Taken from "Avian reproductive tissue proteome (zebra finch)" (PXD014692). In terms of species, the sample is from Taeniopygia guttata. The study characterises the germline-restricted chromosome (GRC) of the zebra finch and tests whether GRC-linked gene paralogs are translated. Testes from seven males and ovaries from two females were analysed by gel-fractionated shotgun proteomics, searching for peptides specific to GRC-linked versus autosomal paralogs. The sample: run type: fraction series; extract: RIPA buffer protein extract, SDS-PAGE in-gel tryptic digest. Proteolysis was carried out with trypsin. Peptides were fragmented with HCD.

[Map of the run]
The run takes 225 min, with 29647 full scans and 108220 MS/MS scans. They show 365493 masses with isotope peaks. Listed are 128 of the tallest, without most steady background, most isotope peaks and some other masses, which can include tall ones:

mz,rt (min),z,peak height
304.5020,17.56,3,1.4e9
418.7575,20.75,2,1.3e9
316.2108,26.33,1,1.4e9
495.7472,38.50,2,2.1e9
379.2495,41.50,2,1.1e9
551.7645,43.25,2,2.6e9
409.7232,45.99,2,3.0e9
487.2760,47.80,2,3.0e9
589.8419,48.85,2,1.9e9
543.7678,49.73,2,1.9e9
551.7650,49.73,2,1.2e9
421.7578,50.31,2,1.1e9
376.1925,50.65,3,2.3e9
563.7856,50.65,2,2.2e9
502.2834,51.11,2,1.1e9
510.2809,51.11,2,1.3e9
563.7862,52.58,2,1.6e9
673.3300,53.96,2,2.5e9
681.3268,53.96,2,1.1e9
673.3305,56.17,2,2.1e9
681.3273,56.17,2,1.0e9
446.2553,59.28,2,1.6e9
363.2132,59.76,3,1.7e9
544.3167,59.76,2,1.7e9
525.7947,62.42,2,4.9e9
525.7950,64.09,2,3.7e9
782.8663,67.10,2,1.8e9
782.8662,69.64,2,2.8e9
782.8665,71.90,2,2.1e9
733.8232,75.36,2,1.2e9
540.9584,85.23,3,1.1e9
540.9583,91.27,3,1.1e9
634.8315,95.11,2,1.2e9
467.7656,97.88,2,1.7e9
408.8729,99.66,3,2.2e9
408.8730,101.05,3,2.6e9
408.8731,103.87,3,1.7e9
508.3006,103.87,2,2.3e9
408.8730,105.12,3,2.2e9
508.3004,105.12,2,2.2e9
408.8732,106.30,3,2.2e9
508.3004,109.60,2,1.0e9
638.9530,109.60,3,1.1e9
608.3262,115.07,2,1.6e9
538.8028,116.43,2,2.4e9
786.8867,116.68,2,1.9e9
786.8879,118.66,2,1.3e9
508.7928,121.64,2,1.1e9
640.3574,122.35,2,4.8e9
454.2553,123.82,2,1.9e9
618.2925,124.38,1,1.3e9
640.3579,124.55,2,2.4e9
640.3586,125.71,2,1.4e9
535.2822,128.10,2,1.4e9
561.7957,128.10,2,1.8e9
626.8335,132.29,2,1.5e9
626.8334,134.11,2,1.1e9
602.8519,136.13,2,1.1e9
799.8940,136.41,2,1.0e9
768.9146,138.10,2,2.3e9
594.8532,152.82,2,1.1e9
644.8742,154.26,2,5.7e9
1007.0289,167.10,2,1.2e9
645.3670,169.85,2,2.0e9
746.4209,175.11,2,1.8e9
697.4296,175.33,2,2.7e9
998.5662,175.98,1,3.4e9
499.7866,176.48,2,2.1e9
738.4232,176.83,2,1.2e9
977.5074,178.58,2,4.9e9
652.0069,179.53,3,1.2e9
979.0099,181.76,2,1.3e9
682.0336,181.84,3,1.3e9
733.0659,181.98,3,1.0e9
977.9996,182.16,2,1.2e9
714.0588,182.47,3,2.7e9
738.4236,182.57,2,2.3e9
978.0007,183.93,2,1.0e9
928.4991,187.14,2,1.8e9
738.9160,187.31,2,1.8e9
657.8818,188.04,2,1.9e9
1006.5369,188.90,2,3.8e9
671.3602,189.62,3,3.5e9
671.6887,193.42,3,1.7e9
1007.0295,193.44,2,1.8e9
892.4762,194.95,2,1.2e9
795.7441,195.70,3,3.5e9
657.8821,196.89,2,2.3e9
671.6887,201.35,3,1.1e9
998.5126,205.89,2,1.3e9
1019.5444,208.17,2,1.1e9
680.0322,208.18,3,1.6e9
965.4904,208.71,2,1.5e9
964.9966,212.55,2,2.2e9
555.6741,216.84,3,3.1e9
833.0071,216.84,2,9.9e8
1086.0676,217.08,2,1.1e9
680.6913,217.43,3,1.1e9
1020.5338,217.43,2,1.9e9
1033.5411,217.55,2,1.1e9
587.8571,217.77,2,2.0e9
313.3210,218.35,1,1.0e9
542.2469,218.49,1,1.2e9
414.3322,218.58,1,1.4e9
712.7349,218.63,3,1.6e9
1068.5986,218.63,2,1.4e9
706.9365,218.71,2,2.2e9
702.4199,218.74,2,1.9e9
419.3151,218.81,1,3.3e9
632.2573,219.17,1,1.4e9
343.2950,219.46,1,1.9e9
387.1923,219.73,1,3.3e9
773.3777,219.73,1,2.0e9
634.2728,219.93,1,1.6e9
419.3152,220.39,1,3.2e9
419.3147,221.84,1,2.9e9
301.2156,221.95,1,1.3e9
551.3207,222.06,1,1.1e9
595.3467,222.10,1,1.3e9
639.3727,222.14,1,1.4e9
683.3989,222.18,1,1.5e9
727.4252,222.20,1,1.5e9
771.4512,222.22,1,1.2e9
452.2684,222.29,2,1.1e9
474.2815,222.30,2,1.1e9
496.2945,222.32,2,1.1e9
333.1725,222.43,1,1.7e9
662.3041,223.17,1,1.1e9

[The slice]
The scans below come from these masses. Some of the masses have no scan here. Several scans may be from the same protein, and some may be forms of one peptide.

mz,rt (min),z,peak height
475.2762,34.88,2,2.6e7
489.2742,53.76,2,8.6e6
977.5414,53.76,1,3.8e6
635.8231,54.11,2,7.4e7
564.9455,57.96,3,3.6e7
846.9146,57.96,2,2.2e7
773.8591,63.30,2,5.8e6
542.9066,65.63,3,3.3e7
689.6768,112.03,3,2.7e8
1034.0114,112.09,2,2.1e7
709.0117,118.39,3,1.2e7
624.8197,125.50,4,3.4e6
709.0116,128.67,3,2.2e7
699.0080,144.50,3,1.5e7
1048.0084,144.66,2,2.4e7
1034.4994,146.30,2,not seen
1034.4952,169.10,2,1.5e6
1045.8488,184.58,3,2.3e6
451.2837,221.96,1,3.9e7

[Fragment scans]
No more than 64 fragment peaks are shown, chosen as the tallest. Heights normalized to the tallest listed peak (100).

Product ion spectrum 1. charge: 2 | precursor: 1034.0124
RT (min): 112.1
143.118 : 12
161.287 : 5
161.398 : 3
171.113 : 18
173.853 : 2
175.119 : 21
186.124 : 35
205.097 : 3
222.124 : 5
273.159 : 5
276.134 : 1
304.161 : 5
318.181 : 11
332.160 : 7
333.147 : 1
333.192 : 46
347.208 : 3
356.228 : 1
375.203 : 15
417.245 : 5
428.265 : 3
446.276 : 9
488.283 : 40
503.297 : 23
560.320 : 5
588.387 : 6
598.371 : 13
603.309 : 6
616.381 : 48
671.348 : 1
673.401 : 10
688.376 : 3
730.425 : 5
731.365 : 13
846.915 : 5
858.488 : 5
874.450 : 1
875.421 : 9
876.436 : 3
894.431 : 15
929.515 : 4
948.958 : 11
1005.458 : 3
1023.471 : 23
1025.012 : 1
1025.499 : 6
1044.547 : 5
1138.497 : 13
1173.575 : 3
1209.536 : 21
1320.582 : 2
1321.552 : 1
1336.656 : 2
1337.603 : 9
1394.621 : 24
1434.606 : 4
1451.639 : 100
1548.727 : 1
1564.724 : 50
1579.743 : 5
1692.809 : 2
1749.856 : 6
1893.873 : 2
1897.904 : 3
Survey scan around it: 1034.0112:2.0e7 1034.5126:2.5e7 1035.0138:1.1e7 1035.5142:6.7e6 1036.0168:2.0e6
Annotated peaks: 175.12 -> y1, 304.16 -> y2, 417.25 -> y3, 488.28 -> y4, 603.31 -> y5, 731.37 -> y7, 894.43 -> y8, 1023.47 -> y9, 1138.50 -> y10, 1209.54 -> y11, 1337.60 -> y12, 1394.62 -> y13, 1451.64 -> y14, 1564.72 -> y15, 1692.81 -> y16, 846.92 -> y16^2+, 1749.86 -> y17, 875.42 -> y17^2+, 948.96 -> y18^2+, 171.11 -> b2, 318.18 -> b3, 375.20 -> b4, 503.30 -> b5, 616.38 -> b6, 673.40 -> b7, 730.43 -> b8, 858.49 -> b9, 929.52 -> b10, 1044.55 -> b11, 1336.66 -> b13, 1579.74 -> b16, 1005.46 -> y9-H2O, 1320.58 -> y12-NH3, 1434.61 -> y14-NH3, 598.37 -> b6-H2O, 143.12 -> a2, 347.21 -> a4, 588.39 -> a6, 1025.01 -> prec-H2O^2+, 1025.50 -> prec-NH3^2+, 186.12 -> int(GK), 205.10 -> int(FG), 333.19 -> int(FGK), 356.23 -> int(GKIG), 446.28 -> int(FGKI)
Top hit: AVFGKIGGQADEYGADALER, firm
From: Hemoglobin alpha, subunit A (HBAA, B5G3P7) (or a close relative)

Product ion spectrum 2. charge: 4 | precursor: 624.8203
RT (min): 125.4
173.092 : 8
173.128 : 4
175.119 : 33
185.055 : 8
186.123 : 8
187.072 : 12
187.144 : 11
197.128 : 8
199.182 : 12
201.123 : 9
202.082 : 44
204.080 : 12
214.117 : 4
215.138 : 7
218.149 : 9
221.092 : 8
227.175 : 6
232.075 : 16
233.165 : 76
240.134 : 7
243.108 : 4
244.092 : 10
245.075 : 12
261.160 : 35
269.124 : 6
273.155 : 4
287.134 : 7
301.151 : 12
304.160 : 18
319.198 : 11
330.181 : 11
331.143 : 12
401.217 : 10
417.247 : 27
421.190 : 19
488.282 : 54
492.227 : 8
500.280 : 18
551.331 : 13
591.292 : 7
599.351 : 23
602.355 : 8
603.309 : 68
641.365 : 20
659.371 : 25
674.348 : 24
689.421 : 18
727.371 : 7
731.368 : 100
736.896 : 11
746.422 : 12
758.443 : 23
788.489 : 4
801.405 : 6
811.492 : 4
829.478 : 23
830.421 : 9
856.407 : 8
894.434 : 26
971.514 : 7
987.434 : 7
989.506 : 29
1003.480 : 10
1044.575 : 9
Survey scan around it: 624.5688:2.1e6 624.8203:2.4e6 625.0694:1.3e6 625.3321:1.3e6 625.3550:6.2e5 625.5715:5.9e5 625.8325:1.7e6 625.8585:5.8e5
Annotated peaks: 175.12 -> y1, 304.16 -> y2, 417.25 -> y3, 488.28 -> y4, 603.31 -> y5, 674.35 -> y6, 731.37 -> y7, 894.43 -> y8, 202.08 -> b2, 301.15 -> b3, 500.28 -> b5, 599.35 -> b6, 746.42 -> b7, 551.33 -> b11^2+, 736.90 -> b15^2+, 801.41 -> b16^2+, 287.13 -> y2-NH3, 185.06 -> b2-NH3, 273.16 -> a3, 186.12 -> int(GK), 187.07 -> int(AD), 214.12 -> int(NV), 221.09 -> int(YG), 243.11 -> int(GGQ), 244.09 -> int(GAD), 245.08 -> int(DE)
Top hit: SNVKAVFGKIGGQADEYGADALER via the M+1 peak, firm
From: Hemoglobin alpha, subunit A (HBAA, B5G3P7) (or a close relative)

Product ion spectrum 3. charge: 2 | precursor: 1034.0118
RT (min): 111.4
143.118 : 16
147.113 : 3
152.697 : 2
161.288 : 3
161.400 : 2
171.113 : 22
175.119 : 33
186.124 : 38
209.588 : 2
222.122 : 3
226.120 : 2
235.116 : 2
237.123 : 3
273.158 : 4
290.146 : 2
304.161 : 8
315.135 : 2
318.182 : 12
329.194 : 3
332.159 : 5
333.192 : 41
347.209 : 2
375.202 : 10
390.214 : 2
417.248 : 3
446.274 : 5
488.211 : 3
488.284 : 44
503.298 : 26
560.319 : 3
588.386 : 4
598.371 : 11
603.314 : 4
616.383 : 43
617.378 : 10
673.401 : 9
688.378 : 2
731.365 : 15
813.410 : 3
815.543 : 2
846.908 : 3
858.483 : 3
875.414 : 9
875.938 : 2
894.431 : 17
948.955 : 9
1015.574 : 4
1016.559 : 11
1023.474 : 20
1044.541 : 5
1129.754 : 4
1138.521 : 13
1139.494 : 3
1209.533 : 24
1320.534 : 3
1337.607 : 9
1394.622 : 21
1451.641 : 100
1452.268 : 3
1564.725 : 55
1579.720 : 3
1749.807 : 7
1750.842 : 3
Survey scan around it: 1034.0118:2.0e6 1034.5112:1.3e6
The same precursor as scan 1. The peaks in common include that scan's y11, y12, y13, y14, y15, y16^2+, y17^2+ and y18^2+.
Annotated peaks: 175.12 -> y1, 304.16 -> y2, 417.25 -> y3, 488.28 -> y4, 603.31 -> y5, 731.37 -> y7, 894.43 -> y8, 1023.47 -> y9, 1209.53 -> y11, 1337.61 -> y12, 1394.62 -> y13, 1451.64 -> y14, 1564.73 -> y15, 846.91 -> y16^2+, 875.41 -> y17^2+, 948.96 -> y18^2+, 171.11 -> b2, 318.18 -> b3, 375.20 -> b4, 503.30 -> b5, 616.38 -> b6, 673.40 -> b7, 858.48 -> b9, 1044.54 -> b11, 1579.72 -> b16, 598.37 -> b6-H2O, 143.12 -> a2, 347.21 -> a4, 588.39 -> a6, 186.12 -> int(GK), 333.19 -> int(FGK), 446.27 -> int(FGKI)
Top hit: AVFGKIGGQADEYGADALER, firm
From: Hemoglobin alpha, subunit A (HBAA, B5G3P7) (or a close relative)

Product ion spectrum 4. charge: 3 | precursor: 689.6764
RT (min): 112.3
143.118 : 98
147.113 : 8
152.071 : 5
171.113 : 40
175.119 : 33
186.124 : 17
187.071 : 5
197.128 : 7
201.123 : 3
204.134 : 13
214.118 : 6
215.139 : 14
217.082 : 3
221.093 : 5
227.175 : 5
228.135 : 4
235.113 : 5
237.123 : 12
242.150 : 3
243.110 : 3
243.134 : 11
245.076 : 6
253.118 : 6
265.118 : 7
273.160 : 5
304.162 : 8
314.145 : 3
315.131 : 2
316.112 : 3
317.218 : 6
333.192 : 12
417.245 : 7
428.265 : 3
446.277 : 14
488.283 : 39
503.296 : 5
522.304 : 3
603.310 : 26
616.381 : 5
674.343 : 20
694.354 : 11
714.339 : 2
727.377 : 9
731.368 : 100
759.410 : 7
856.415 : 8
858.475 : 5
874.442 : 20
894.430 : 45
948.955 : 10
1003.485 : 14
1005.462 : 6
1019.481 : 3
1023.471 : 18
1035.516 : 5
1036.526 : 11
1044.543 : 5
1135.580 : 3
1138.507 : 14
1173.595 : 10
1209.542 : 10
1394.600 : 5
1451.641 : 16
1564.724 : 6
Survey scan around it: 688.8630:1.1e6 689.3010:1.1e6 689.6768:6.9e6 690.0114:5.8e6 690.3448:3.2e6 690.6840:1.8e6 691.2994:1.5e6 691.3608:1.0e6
The same neutral mass as scan 3, in a different charge state. Shared peaks include scan 3's y5, y7, y8, y9, y11, y14, y15 and y18^2+.
Annotated peaks: 175.12 -> y1, 304.16 -> y2, 417.25 -> y3, 488.28 -> y4, 603.31 -> y5, 674.34 -> y6, 731.37 -> y7, 894.43 -> y8, 1023.47 -> y9, 1138.51 -> y10, 1209.54 -> y11, 1451.64 -> y14, 1564.72 -> y15, 948.96 -> y18^2+, 171.11 -> b2, 503.30 -> b5, 616.38 -> b6, 858.48 -> b9, 1044.54 -> b11, 1173.60 -> b12, 714.34 -> y7-NH3, 1005.46 -> y9-H2O, 143.12 -> a2, 186.12 -> int(GK), 187.07 -> int(AD), 215.14 -> int(LE-CO), 217.08 -> int(DE-CO), 221.09 -> int(YG), 228.14 -> int(IGG), 243.11 -> int(GGQ), 243.13 -> int(LE), 245.08 -> int(DE), 314.15 -> int(GGQA), 315.13 -> int(QAD), 316.11 -> int(ADE), 333.19 -> int(FGK), 446.28 -> int(FGKI)
Top hit: AVFGKIGGQADEYGADALER, firm
From: Hemoglobin alpha, subunit A (HBAA, B5G3P7) (or a close relative)

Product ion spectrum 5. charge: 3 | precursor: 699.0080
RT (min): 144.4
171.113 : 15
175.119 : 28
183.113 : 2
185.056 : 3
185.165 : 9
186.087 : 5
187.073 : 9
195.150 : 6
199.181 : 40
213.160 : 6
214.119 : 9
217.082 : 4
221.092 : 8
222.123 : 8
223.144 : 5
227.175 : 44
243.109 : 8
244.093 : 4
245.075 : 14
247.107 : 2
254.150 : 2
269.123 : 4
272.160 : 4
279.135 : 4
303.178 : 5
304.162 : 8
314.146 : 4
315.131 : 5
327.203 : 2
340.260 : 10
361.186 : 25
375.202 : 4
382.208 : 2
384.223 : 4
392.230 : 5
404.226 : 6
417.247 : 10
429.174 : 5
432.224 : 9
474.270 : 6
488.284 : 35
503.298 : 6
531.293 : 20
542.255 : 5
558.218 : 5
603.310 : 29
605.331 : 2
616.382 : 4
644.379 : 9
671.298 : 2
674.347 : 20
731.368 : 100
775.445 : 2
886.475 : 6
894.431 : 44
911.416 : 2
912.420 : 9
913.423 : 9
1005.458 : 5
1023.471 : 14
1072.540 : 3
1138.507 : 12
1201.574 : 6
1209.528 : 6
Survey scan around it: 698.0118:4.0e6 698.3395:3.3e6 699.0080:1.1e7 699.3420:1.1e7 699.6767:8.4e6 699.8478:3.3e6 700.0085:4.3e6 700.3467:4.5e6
Compared with scan 1, this peptide measures about 27.99 Da heavier. Recurring here: scan 1's y3, y4, y5, y7, y8, y9, y10 and y11. Moved by the same mass: that scan's b5 to 531.29, b6 to 644.38, b9 to 886.48, b11 to 1072.54.
Annotated peaks: 175.12 -> y1, 304.16 -> y2, 417.25 -> y3, 488.28 -> y4, 603.31 -> y5, 674.35 -> y6, 731.37 -> y7, 894.43 -> y8, 1023.47 -> y9, 1138.51 -> y10, 1209.53 -> y11, 171.11 -> b2, 375.20 -> b4, 531.29 -> b5, 644.38 -> b6, 886.48 -> b9, 1072.54 -> b11, 1201.57 -> b12, 1005.46 -> y9-H2O, 503.30 -> a5, 616.38 -> a6, 186.09 -> int(GQ), 187.07 -> int(AD), 214.12 -> int(GK[+27.9949]), 217.08 -> int(DE-CO), 221.09 -> int(YG), 243.11 -> int(GGQ), 244.09 -> int(GAD), 245.08 -> int(DE), 314.15 -> int(GGQA), 315.13 -> int(QAD), 327.20 -> int(GK[+27.9949]I), 361.19 -> int(FGK[+27.9949]), 384.22 -> int(GK[+27.9949]IG), 474.27 -> int(FGK[+27.9949]I)
Top hit: AVFGK[+27.9949]IGGQADEYGADALER, good
From: Hemoglobin alpha, subunit A (HBAA, B5G3P7) (or a close relative)

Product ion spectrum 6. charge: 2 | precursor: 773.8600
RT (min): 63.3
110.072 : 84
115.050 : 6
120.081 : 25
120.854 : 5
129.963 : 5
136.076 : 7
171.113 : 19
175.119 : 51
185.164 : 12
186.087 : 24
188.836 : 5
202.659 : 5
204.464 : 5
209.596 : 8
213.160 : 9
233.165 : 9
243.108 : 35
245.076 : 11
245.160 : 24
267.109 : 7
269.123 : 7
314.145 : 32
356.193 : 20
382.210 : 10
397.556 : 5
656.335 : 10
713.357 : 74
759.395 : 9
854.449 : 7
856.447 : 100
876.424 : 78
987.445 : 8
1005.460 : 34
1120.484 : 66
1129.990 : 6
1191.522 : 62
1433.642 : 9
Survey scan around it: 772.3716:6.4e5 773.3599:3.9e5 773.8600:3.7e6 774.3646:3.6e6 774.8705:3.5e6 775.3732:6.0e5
Annotated peaks: 175.12 -> y1, 656.34 -> y6, 713.36 -> y7, 876.42 -> y8, 1005.46 -> y9, 1120.48 -> y10, 1191.52 -> y11, 171.11 -> b2, 356.19 -> b4, 987.45 -> y9-H2O, 115.05 -> int(GG), 186.09 -> int(GQ), 243.11 -> int(GGQ), 245.08 -> int(DE), 314.15 -> int(GGQA), 136.08 -> Y immonium
Top hit: IGGQADEYGAD[-18.0106]ALER, fair; else IGGQADEYGADALE[-18.0106]R, speculative
From: Hemoglobin alpha, subunit A (HBAA, B5G3P7) (or a close relative)

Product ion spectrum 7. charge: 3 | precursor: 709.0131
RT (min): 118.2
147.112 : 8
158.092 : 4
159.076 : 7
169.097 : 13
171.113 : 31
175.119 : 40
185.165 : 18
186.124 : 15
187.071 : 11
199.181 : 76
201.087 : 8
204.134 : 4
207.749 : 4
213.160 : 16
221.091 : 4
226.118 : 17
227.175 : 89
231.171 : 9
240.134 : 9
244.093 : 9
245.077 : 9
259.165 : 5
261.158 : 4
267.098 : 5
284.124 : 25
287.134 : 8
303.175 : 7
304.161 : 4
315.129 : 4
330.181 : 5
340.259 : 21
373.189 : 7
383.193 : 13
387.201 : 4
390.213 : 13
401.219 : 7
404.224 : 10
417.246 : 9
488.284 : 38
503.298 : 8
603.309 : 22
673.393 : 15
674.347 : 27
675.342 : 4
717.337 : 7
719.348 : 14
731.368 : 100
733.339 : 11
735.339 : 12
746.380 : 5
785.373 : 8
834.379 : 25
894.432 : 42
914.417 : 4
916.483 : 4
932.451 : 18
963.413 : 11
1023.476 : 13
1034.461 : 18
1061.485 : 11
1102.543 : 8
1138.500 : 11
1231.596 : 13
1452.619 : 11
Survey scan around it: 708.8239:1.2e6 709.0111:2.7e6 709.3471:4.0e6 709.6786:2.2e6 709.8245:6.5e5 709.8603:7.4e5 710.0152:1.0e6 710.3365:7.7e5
Annotated peaks: none
Top hit: no peptide assigned

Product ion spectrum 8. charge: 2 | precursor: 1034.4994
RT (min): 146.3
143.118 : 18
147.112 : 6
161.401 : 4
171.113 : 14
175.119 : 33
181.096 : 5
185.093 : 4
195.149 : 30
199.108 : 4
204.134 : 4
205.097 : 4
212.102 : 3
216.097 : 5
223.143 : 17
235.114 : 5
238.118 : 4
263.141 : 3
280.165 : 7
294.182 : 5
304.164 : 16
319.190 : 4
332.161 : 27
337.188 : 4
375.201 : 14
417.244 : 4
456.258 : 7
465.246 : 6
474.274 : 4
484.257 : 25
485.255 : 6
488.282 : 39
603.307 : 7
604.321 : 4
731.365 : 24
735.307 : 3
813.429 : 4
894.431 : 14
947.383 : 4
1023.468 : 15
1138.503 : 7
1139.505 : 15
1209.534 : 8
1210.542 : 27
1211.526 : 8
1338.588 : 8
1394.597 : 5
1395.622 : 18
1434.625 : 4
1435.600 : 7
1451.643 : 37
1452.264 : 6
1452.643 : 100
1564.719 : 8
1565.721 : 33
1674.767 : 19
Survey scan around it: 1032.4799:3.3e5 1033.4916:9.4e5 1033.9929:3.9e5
Compared with scan 1, this peptide measures about 0.97 Da heavier. Shared peaks include scan 1's y3, y4, y5, y7, y8, y9, y10 and y11. Moved by the same mass: scan 1's y12 to 1338.59, y13 to 1395.62, y14 to 1452.64, y15 to 1565.72.
Annotated peaks: 175.12 -> y1, 304.16 -> y2, 417.24 -> y3, 488.28 -> y4, 603.31 -> y5, 731.37 -> y7, 894.43 -> y8, 1023.47 -> y9, 1138.50 -> y10, 1209.53 -> y11, 1338.59 -> y12, 1395.62 -> y13, 1452.64 -> y14, 1565.72 -> y15, 171.11 -> b2, 375.20 -> b4, 1434.63 -> y14-H2O, 1435.60 -> y14-NH3, 143.12 -> a2, 205.10 -> int(FG)
Top hit: AVFGKIGGQ[+0.9840]ADEYGADALER, good
From: Hemoglobin alpha, subunit A (HBAA, B5G3P7) (or a close relative)

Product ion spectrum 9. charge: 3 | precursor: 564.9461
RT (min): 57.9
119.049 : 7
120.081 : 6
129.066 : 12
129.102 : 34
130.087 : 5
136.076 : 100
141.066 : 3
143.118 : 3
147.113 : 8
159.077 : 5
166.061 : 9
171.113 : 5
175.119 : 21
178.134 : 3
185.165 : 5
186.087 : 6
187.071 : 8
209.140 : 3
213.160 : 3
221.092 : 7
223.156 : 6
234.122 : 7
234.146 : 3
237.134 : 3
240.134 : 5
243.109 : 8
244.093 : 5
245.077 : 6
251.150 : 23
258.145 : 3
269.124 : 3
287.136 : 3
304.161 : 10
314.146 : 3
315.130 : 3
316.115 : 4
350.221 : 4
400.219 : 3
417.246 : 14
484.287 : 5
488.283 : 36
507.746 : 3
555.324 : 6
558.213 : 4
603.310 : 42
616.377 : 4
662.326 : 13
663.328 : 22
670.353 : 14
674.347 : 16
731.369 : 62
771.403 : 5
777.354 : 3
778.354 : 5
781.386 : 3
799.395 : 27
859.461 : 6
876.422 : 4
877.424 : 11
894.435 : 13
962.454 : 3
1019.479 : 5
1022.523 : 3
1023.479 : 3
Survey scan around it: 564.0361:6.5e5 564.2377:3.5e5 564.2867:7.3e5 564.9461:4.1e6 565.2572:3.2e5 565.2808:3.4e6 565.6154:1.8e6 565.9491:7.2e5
Relative to scan 4, the neutral mass is about 374.19 Da lighter. The peaks in common include scan 4's y2, y3, y4, y5, y6, y7, y8 and y9. Moved by the same mass: scan 4's b9 to 484.29 (b5 here), b11 to 670.35 (b7 here), b12 to 799.40 (b8 here).
Annotated peaks: 175.12 -> y1, 304.16 -> y2, 417.25 -> y3, 488.28 -> y4, 603.31 -> y5, 674.35 -> y6, 731.37 -> y7, 894.44 -> y8, 1023.48 -> y9, 484.29 -> b5, 555.32 -> b6, 670.35 -> b7, 799.40 -> b8, 962.45 -> b9, 1019.48 -> b10, 287.14 -> y2-NH3, 400.22 -> y3-NH3, 876.42 -> y8-H2O, 781.39 -> b8-H2O, 771.40 -> a8, 129.07 -> int(GA), 143.12 -> int(IG-CO), 159.08 -> int(AD-CO), 171.11 -> int(IG), 186.09 -> int(GQ), 187.07 -> int(AD), 221.09 -> int(YG), 243.11 -> int(GGQ), 244.09 -> int(GAD), 245.08 -> int(DE), 314.15 -> int(GGQA), 315.13 -> int(QAD), 316.12 -> int(ADE), 136.08 -> Y immonium
Top hit: KIGGQADEYGADALER, firm
From: Hemoglobin alpha, subunit A (HBAA, B5G3P7) (or a close relative)

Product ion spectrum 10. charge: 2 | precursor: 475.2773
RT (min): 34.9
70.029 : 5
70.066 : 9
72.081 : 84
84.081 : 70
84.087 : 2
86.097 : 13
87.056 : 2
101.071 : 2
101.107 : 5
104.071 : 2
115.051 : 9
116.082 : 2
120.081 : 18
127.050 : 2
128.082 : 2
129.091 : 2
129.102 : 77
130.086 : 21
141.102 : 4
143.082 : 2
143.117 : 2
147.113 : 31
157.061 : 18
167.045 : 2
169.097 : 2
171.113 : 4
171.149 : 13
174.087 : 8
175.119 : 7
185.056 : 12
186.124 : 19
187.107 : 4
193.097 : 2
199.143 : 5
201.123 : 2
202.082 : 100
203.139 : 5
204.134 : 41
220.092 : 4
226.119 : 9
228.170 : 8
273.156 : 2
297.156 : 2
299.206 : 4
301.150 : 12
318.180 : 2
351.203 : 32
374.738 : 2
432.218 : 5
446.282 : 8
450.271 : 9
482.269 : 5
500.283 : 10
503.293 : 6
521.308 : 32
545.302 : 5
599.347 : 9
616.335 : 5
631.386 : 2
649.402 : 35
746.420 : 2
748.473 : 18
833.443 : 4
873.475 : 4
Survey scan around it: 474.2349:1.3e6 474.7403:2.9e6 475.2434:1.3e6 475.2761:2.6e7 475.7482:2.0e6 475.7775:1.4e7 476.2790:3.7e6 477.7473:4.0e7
Annotated peaks: 147.11 -> y1, 204.13 -> y2, 351.20 -> y3, 450.27 -> y4, 521.31 -> y5, 649.40 -> y6, 748.47 -> y7, 374.74 -> y7^2+, 202.08 -> b2, 301.15 -> b3, 500.28 -> b5, 599.35 -> b6, 746.42 -> b7, 129.10 -> y1-H2O, 130.09 -> y1-NH3, 186.12 -> y2-H2O, 187.11 -> y2-NH3, 185.06 -> b2-NH3, 482.27 -> b5-H2O, 174.09 -> a2, 273.16 -> a3, 143.12 -> int(AV-CO), 171.11 -> int(AV), 228.17 -> int(VK), 299.21 -> int(VKA), 318.18 -> int(AVF), 72.08 -> V immonium, 84.08 -> K-NH3 immonium, 87.06 -> N immonium, 101.11 -> K immonium, 120.08 -> F immonium
Top hit: SNVKAVFGK, firm
From: Hemoglobin alpha, subunit A (HBAA, B5G3P7) (or a close relative)

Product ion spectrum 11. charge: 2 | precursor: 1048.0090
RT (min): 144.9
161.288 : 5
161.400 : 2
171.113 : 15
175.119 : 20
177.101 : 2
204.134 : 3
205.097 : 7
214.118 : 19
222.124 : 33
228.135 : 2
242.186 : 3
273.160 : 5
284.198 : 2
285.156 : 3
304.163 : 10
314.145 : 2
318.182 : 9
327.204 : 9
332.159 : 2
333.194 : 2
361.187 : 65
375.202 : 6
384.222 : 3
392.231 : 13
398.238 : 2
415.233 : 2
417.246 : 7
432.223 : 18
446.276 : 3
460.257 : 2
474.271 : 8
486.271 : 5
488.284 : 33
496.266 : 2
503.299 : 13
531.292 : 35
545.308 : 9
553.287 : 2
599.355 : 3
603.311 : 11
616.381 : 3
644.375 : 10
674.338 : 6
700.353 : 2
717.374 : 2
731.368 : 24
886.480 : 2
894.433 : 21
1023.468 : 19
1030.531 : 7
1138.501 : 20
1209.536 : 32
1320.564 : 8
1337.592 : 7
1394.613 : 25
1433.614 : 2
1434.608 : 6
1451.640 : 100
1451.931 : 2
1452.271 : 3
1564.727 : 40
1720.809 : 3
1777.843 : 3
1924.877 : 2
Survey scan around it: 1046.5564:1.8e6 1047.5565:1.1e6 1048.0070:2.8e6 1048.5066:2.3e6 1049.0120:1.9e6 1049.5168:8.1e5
The same neutral mass as scan 5, at another charge. The peaks in common include that scan's y4, y5, y6, y7, y8, y9, y10 and y11.
Annotated peaks: 175.12 -> y1, 304.16 -> y2, 417.25 -> y3, 488.28 -> y4, 603.31 -> y5, 674.34 -> y6, 731.37 -> y7, 894.43 -> y8, 1023.47 -> y9, 1138.50 -> y10, 1209.54 -> y11, 1337.59 -> y12, 1394.61 -> y13, 1451.64 -> y14, 1564.73 -> y15, 1720.81 -> y16, 1777.84 -> y17, 1924.88 -> y18, 171.11 -> b2, 318.18 -> b3, 375.20 -> b4, 531.29 -> b5, 644.38 -> b6, 886.48 -> b9, 1320.56 -> y12-NH3, 1433.61 -> y14-H2O, 1434.61 -> y14-NH3, 503.30 -> a5, 616.38 -> a6, 177.10 -> int(FG-CO), 205.10 -> int(FG), 214.12 -> int(GK[+27.9949]), 228.14 -> int(IGG), 314.15 -> int(GGQA), 327.20 -> int(GK[+27.9949]I), 361.19 -> int(FGK[+27.9949]), 384.22 -> int(GK[+27.9949]IG), 460.26 -> int(VFGK[+27.9949]), 474.27 -> int(FGK[+27.9949]I)
Top hit: AVFGK[+27.9949]IGGQADEYGADALER, good
From: Hemoglobin alpha, subunit A (HBAA, B5G3P7) (or a close relative)

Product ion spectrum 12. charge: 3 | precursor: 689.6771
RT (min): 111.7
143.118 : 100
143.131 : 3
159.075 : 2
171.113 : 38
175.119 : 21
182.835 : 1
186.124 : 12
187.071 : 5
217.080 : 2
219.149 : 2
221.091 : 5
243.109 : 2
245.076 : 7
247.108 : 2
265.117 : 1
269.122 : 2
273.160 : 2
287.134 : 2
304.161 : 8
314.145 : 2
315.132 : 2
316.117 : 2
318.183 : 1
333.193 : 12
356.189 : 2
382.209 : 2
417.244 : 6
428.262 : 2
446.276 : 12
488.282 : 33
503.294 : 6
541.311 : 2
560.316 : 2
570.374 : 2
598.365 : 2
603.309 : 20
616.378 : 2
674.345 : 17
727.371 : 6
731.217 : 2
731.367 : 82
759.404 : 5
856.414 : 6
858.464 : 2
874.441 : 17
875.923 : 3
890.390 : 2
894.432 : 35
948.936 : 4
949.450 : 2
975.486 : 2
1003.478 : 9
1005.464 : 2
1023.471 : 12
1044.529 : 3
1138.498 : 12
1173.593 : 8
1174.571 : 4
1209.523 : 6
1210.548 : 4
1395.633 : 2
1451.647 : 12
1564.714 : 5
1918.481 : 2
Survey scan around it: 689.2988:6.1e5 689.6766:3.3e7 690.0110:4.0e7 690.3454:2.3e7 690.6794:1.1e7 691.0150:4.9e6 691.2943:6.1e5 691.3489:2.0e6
Same neutral mass as scan 3, at another charge and at about the same time. Shared peaks include scan 3's y4, y5, y7, y8, y9, y11, y14 and y15.
Annotated peaks: 175.12 -> y1, 304.16 -> y2, 417.24 -> y3, 488.28 -> y4, 603.31 -> y5, 674.35 -> y6, 731.37 -> y7, 894.43 -> y8, 1023.47 -> y9, 1138.50 -> y10, 1209.52 -> y11, 1451.65 -> y14, 1564.71 -> y15, 171.11 -> b2, 318.18 -> b3, 503.29 -> b5, 616.38 -> b6, 1173.59 -> b12, 287.13 -> y2-NH3, 1005.46 -> y9-H2O, 598.37 -> b6-H2O, 143.12 -> a2, 159.08 -> int(AD-CO), 186.12 -> int(GK), 187.07 -> int(AD), 217.08 -> int(DE-CO), 221.09 -> int(YG), 243.11 -> int(GGQ), 245.08 -> int(DE), 314.15 -> int(GGQA), 315.13 -> int(QAD), 333.19 -> int(FGK), 356.19 -> int(IGGQ), 446.28 -> int(FGKI)
Top hit: AVFGKIGGQADEYGADALER, firm
From: Hemoglobin alpha, subunit A (HBAA, B5G3P7) (or a close relative)

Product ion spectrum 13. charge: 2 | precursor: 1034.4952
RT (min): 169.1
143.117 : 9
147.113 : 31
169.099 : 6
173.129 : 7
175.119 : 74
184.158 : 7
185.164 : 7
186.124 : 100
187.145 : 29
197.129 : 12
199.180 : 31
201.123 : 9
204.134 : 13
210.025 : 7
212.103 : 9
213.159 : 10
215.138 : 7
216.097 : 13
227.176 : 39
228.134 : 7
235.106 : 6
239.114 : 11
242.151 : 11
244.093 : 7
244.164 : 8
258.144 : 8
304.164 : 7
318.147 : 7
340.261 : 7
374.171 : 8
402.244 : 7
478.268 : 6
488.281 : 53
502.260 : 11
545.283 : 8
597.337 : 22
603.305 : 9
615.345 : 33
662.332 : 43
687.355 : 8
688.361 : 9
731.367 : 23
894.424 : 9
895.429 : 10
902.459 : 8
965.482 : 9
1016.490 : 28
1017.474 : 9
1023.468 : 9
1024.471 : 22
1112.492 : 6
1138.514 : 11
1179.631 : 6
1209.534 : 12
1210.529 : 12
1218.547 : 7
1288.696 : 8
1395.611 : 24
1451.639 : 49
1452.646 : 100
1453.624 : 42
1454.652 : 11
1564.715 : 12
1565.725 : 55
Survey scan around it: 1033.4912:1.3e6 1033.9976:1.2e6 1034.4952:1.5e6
The same precursor as scan 8, but 23 min later. Recurring here: that scan's y7, y8, y9, y10, y11, y13, y14 and y15.
Annotated peaks: 175.12 -> y1, 304.16 -> y2, 488.28 -> y4, 603.31 -> y5, 731.37 -> y7, 894.42 -> y8, 1023.47 -> y9, 1138.51 -> y10, 1209.53 -> y11, 1395.61 -> y13, 1452.65 -> y14, 1565.73 -> y15, 143.12 -> a2, 228.13 -> int(IGG), 244.09 -> int(GGQ[+0.9840]), 895.43 -> y8 isotope, 1210.53 -> y11 isotope
Top hit: AVFGKIGGQ[+0.9840]ADEYGADALER, tentative; else AVFGKIGGQADEYGADALER via the M+1 peak, speculative
From: Hemoglobin alpha, subunit A (HBAA, B5G3P7) (or a close relative)

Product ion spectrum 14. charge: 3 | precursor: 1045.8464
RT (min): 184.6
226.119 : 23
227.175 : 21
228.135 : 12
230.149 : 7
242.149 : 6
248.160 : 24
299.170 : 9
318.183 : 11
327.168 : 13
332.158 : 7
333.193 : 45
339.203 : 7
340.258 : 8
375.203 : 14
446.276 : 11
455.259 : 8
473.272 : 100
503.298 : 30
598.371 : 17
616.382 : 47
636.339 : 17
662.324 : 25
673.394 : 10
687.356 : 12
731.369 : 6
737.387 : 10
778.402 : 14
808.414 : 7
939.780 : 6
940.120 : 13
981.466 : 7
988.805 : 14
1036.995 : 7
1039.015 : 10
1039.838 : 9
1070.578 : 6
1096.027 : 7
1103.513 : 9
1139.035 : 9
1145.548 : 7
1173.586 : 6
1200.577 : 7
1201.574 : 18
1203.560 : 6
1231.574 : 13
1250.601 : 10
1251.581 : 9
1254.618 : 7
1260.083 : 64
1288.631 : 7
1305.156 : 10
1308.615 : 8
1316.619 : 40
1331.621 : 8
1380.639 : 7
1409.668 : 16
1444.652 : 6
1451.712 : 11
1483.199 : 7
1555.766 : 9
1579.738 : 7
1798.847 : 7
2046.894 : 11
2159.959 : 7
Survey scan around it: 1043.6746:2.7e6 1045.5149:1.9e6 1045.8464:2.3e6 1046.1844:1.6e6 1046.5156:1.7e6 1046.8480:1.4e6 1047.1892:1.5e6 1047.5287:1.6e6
Annotated peaks: 248.16 -> y2, 473.27 -> y4, 636.34 -> y5, 737.39 -> y6, 808.41 -> y7, 1555.77 -> y13, 778.40 -> y13^2+, 1798.85 -> y16, 981.47 -> y17^2+, 1103.51 -> y19^2+, 1139.04 -> y20^2+, 1231.57 -> y22^2+, 1260.08 -> y23^2+, 1316.62 -> y24^2+, 988.81 -> y27^3+, 318.18 -> b3, 375.20 -> b4, 503.30 -> b5, 616.38 -> b6, 673.39 -> b7, 1173.59 -> b12, 1579.74 -> b16, 1331.62 -> b25^2+, 230.15 -> y2-H2O, 455.26 -> y4-H2O, 228.14 -> y4-H2O^2+, 1037.00 -> y18-H2O^2+, 1251.58 -> y23-NH3^2+, 598.37 -> b6-H2O, 1039.84 -> prec-NH3^3+, 226.12 -> int(PQ), 327.17 -> int(PQT), 333.19 -> int(FGK), 446.28 -> int(FGKI)
Top hit: AVFGKIGGQADEYGADALERMFATYPQTK via the M+1 peak, firm
From: Hemoglobin alpha, subunit A (HBAA, B5G3P7) (or a close relative)

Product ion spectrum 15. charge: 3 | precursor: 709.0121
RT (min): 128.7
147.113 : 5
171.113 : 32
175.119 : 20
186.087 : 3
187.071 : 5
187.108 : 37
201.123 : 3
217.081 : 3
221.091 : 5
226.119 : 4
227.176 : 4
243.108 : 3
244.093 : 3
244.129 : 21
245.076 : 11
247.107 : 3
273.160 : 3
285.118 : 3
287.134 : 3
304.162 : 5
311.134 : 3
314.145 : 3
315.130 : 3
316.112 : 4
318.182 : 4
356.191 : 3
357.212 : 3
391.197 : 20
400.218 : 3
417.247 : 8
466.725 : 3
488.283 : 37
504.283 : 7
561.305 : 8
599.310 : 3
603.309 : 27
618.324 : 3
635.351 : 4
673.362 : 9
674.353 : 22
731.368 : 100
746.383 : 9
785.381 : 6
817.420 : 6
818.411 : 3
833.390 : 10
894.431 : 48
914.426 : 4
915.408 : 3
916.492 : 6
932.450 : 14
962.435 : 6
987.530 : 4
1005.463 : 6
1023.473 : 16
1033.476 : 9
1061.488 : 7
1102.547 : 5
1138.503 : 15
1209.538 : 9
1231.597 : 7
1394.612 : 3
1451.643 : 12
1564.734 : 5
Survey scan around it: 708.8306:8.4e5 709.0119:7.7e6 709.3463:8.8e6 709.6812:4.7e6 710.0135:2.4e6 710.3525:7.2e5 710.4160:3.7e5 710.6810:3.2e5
Against scan 1, the neutral mass is about 58.00 Da heavier. Recurring here: scan 1's y7, y8, y9, y10, y11, y13, y14 and y15. Moved by the same mass: scan 1's b5 to 561.31, b9 to 916.49, b10 to 987.53, b11 to 1102.55.
Annotated peaks: 175.12 -> y1, 304.16 -> y2, 417.25 -> y3, 488.28 -> y4, 603.31 -> y5, 674.35 -> y6, 731.37 -> y7, 894.43 -> y8, 1023.47 -> y9, 1138.50 -> y10, 1209.54 -> y11, 1394.61 -> y13, 1451.64 -> y14, 1564.73 -> y15, 171.11 -> b2, 318.18 -> b3, 561.31 -> b5, 916.49 -> b9, 987.53 -> b10, 1102.55 -> b11, 1231.60 -> b12, 287.13 -> y2-NH3, 400.22 -> y3-NH3, 1005.46 -> y9-H2O, 186.09 -> int(GQ), 187.07 -> int(AD), 217.08 -> int(DE-CO), 221.09 -> int(YG), 243.11 -> int(GGQ), 244.09 -> int(GAD), 244.13 -> int(GK[+58.0055]), 245.08 -> int(DE), 314.15 -> int(GGQA), 315.13 -> int(QAD), 316.11 -> int(ADE), 356.19 -> int(IGGQ), 357.21 -> int(GK[+58.0055]I), 391.20 -> int(FGK[+58.0055]), 504.28 -> int(FGK[+58.0055]I)
Top hit: AVFGK[+58.0055]IGGQADEYGADALER, fair
From: Hemoglobin alpha, subunit A (HBAA, B5G3P7) (or a close relative), if the peptide is right

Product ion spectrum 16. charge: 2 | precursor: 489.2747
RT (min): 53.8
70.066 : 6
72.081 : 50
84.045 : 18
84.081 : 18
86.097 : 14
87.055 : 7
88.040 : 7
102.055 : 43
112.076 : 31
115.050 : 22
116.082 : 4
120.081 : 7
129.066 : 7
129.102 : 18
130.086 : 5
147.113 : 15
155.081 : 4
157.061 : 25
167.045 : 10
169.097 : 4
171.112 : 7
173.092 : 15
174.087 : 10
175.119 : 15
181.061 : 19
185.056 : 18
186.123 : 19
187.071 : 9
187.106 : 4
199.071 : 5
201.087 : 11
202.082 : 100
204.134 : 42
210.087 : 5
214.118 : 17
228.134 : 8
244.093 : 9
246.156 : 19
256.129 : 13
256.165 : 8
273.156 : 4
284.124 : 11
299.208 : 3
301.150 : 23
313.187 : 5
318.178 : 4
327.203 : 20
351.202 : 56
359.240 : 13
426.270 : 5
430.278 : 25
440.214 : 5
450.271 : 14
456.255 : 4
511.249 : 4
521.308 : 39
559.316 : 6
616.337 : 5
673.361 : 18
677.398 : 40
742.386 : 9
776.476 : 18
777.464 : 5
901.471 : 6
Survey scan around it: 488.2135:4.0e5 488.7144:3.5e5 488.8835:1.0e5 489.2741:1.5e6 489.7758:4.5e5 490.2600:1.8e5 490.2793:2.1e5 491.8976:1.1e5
Relative to scan 10, this peptide measures about 27.99 Da heavier. The peaks in common include that scan's b2, b3, y1, y2, y3, y4 and y5. Moved by the same mass: scan 10's y6 to 677.40.
Annotated peaks: 147.11 -> y1, 204.13 -> y2, 351.20 -> y3, 450.27 -> y4, 521.31 -> y5, 677.40 -> y6, 202.08 -> b2, 301.15 -> b3, 129.10 -> y1-H2O, 130.09 -> y1-NH3, 186.12 -> y2-H2O, 187.11 -> y2-NH3, 185.06 -> b2-NH3, 284.12 -> b3-NH3, 440.21 -> b4-NH3, 511.25 -> b5-NH3, 256.13 -> b5-NH3^2+, 174.09 -> a2, 273.16 -> a3, 171.11 -> int(AV), 214.12 -> int(NV), 228.13 -> int(K[+27.9949]A), 256.17 -> int(VK[+27.9949]), 327.20 -> int(VK[+27.9949]A), 426.27 -> int(VK[+27.9949]AV), 72.08 -> V immonium, 84.08 -> K-NH3 immonium, 87.06 -> N immonium, 120.08 -> F immonium
Top hit: SNVK[+27.9949]AVFGK, good
From: Hemoglobin alpha, subunit A (HBAA, B5G3P7) (or a close relative)

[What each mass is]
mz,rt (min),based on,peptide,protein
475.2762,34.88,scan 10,SNVKAVFGK,HBAA (or a close relative)
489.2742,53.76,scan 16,SNVK[+27.9949]AVFGK,HBAA (or a close relative)
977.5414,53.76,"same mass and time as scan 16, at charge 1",SNVK[+27.9949]AVFGK,HBAA (or a close relative)
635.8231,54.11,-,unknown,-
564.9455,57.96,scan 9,KIGGQADEYGADALER,HBAA (or a close relative)
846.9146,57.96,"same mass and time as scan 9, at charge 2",KIGGQADEYGADALER,HBAA (or a close relative)
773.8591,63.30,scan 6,IGGQADEYGAD[-18.0106]ALER (site uncertain),HBAA (or a close relative)
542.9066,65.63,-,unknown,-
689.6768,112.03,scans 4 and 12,AVFGKIGGQADEYGADALER,HBAA (or a close relative)
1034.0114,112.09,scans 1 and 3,AVFGKIGGQADEYGADALER,HBAA (or a close relative)
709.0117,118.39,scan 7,unknown,-
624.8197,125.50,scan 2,SNVKAVFGKIGGQADEYGADALER via the M+1 peak,HBAA (or a close relative)
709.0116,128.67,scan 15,AVFGK[+58.0055]IGGQADEYGADALER (uncertain),"HBAA (or a close relative), if the peptide is right"
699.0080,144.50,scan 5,AVFGK[+27.9949]IGGQADEYGADALER,HBAA (or a close relative)
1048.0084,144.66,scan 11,AVFGK[+27.9949]IGGQADEYGADALER,HBAA (or a close relative)
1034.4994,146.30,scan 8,AVFGKIGGQ[+0.9840]ADEYGADALER,HBAA (or a close relative)
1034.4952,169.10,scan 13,AVFGKIGGQ[+0.9840]ADEYGADALER (uncertain),HBAA (or a close relative)
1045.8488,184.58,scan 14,AVFGKIGGQADEYGADALERMFATYPQTK via the M+1 peak,HBAA (or a close relative)
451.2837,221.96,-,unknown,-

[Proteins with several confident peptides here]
- Scans 1, 2, 3, 4, 5, 6, 8, 9, 10, 11, 12, 13, 14 and 16: 6 peptides of Hemoglobin alpha, subunit A (HBAA, B5G3P7). These scans cover residues 9-41 of its 142 residues. Scan 15 may belong here too.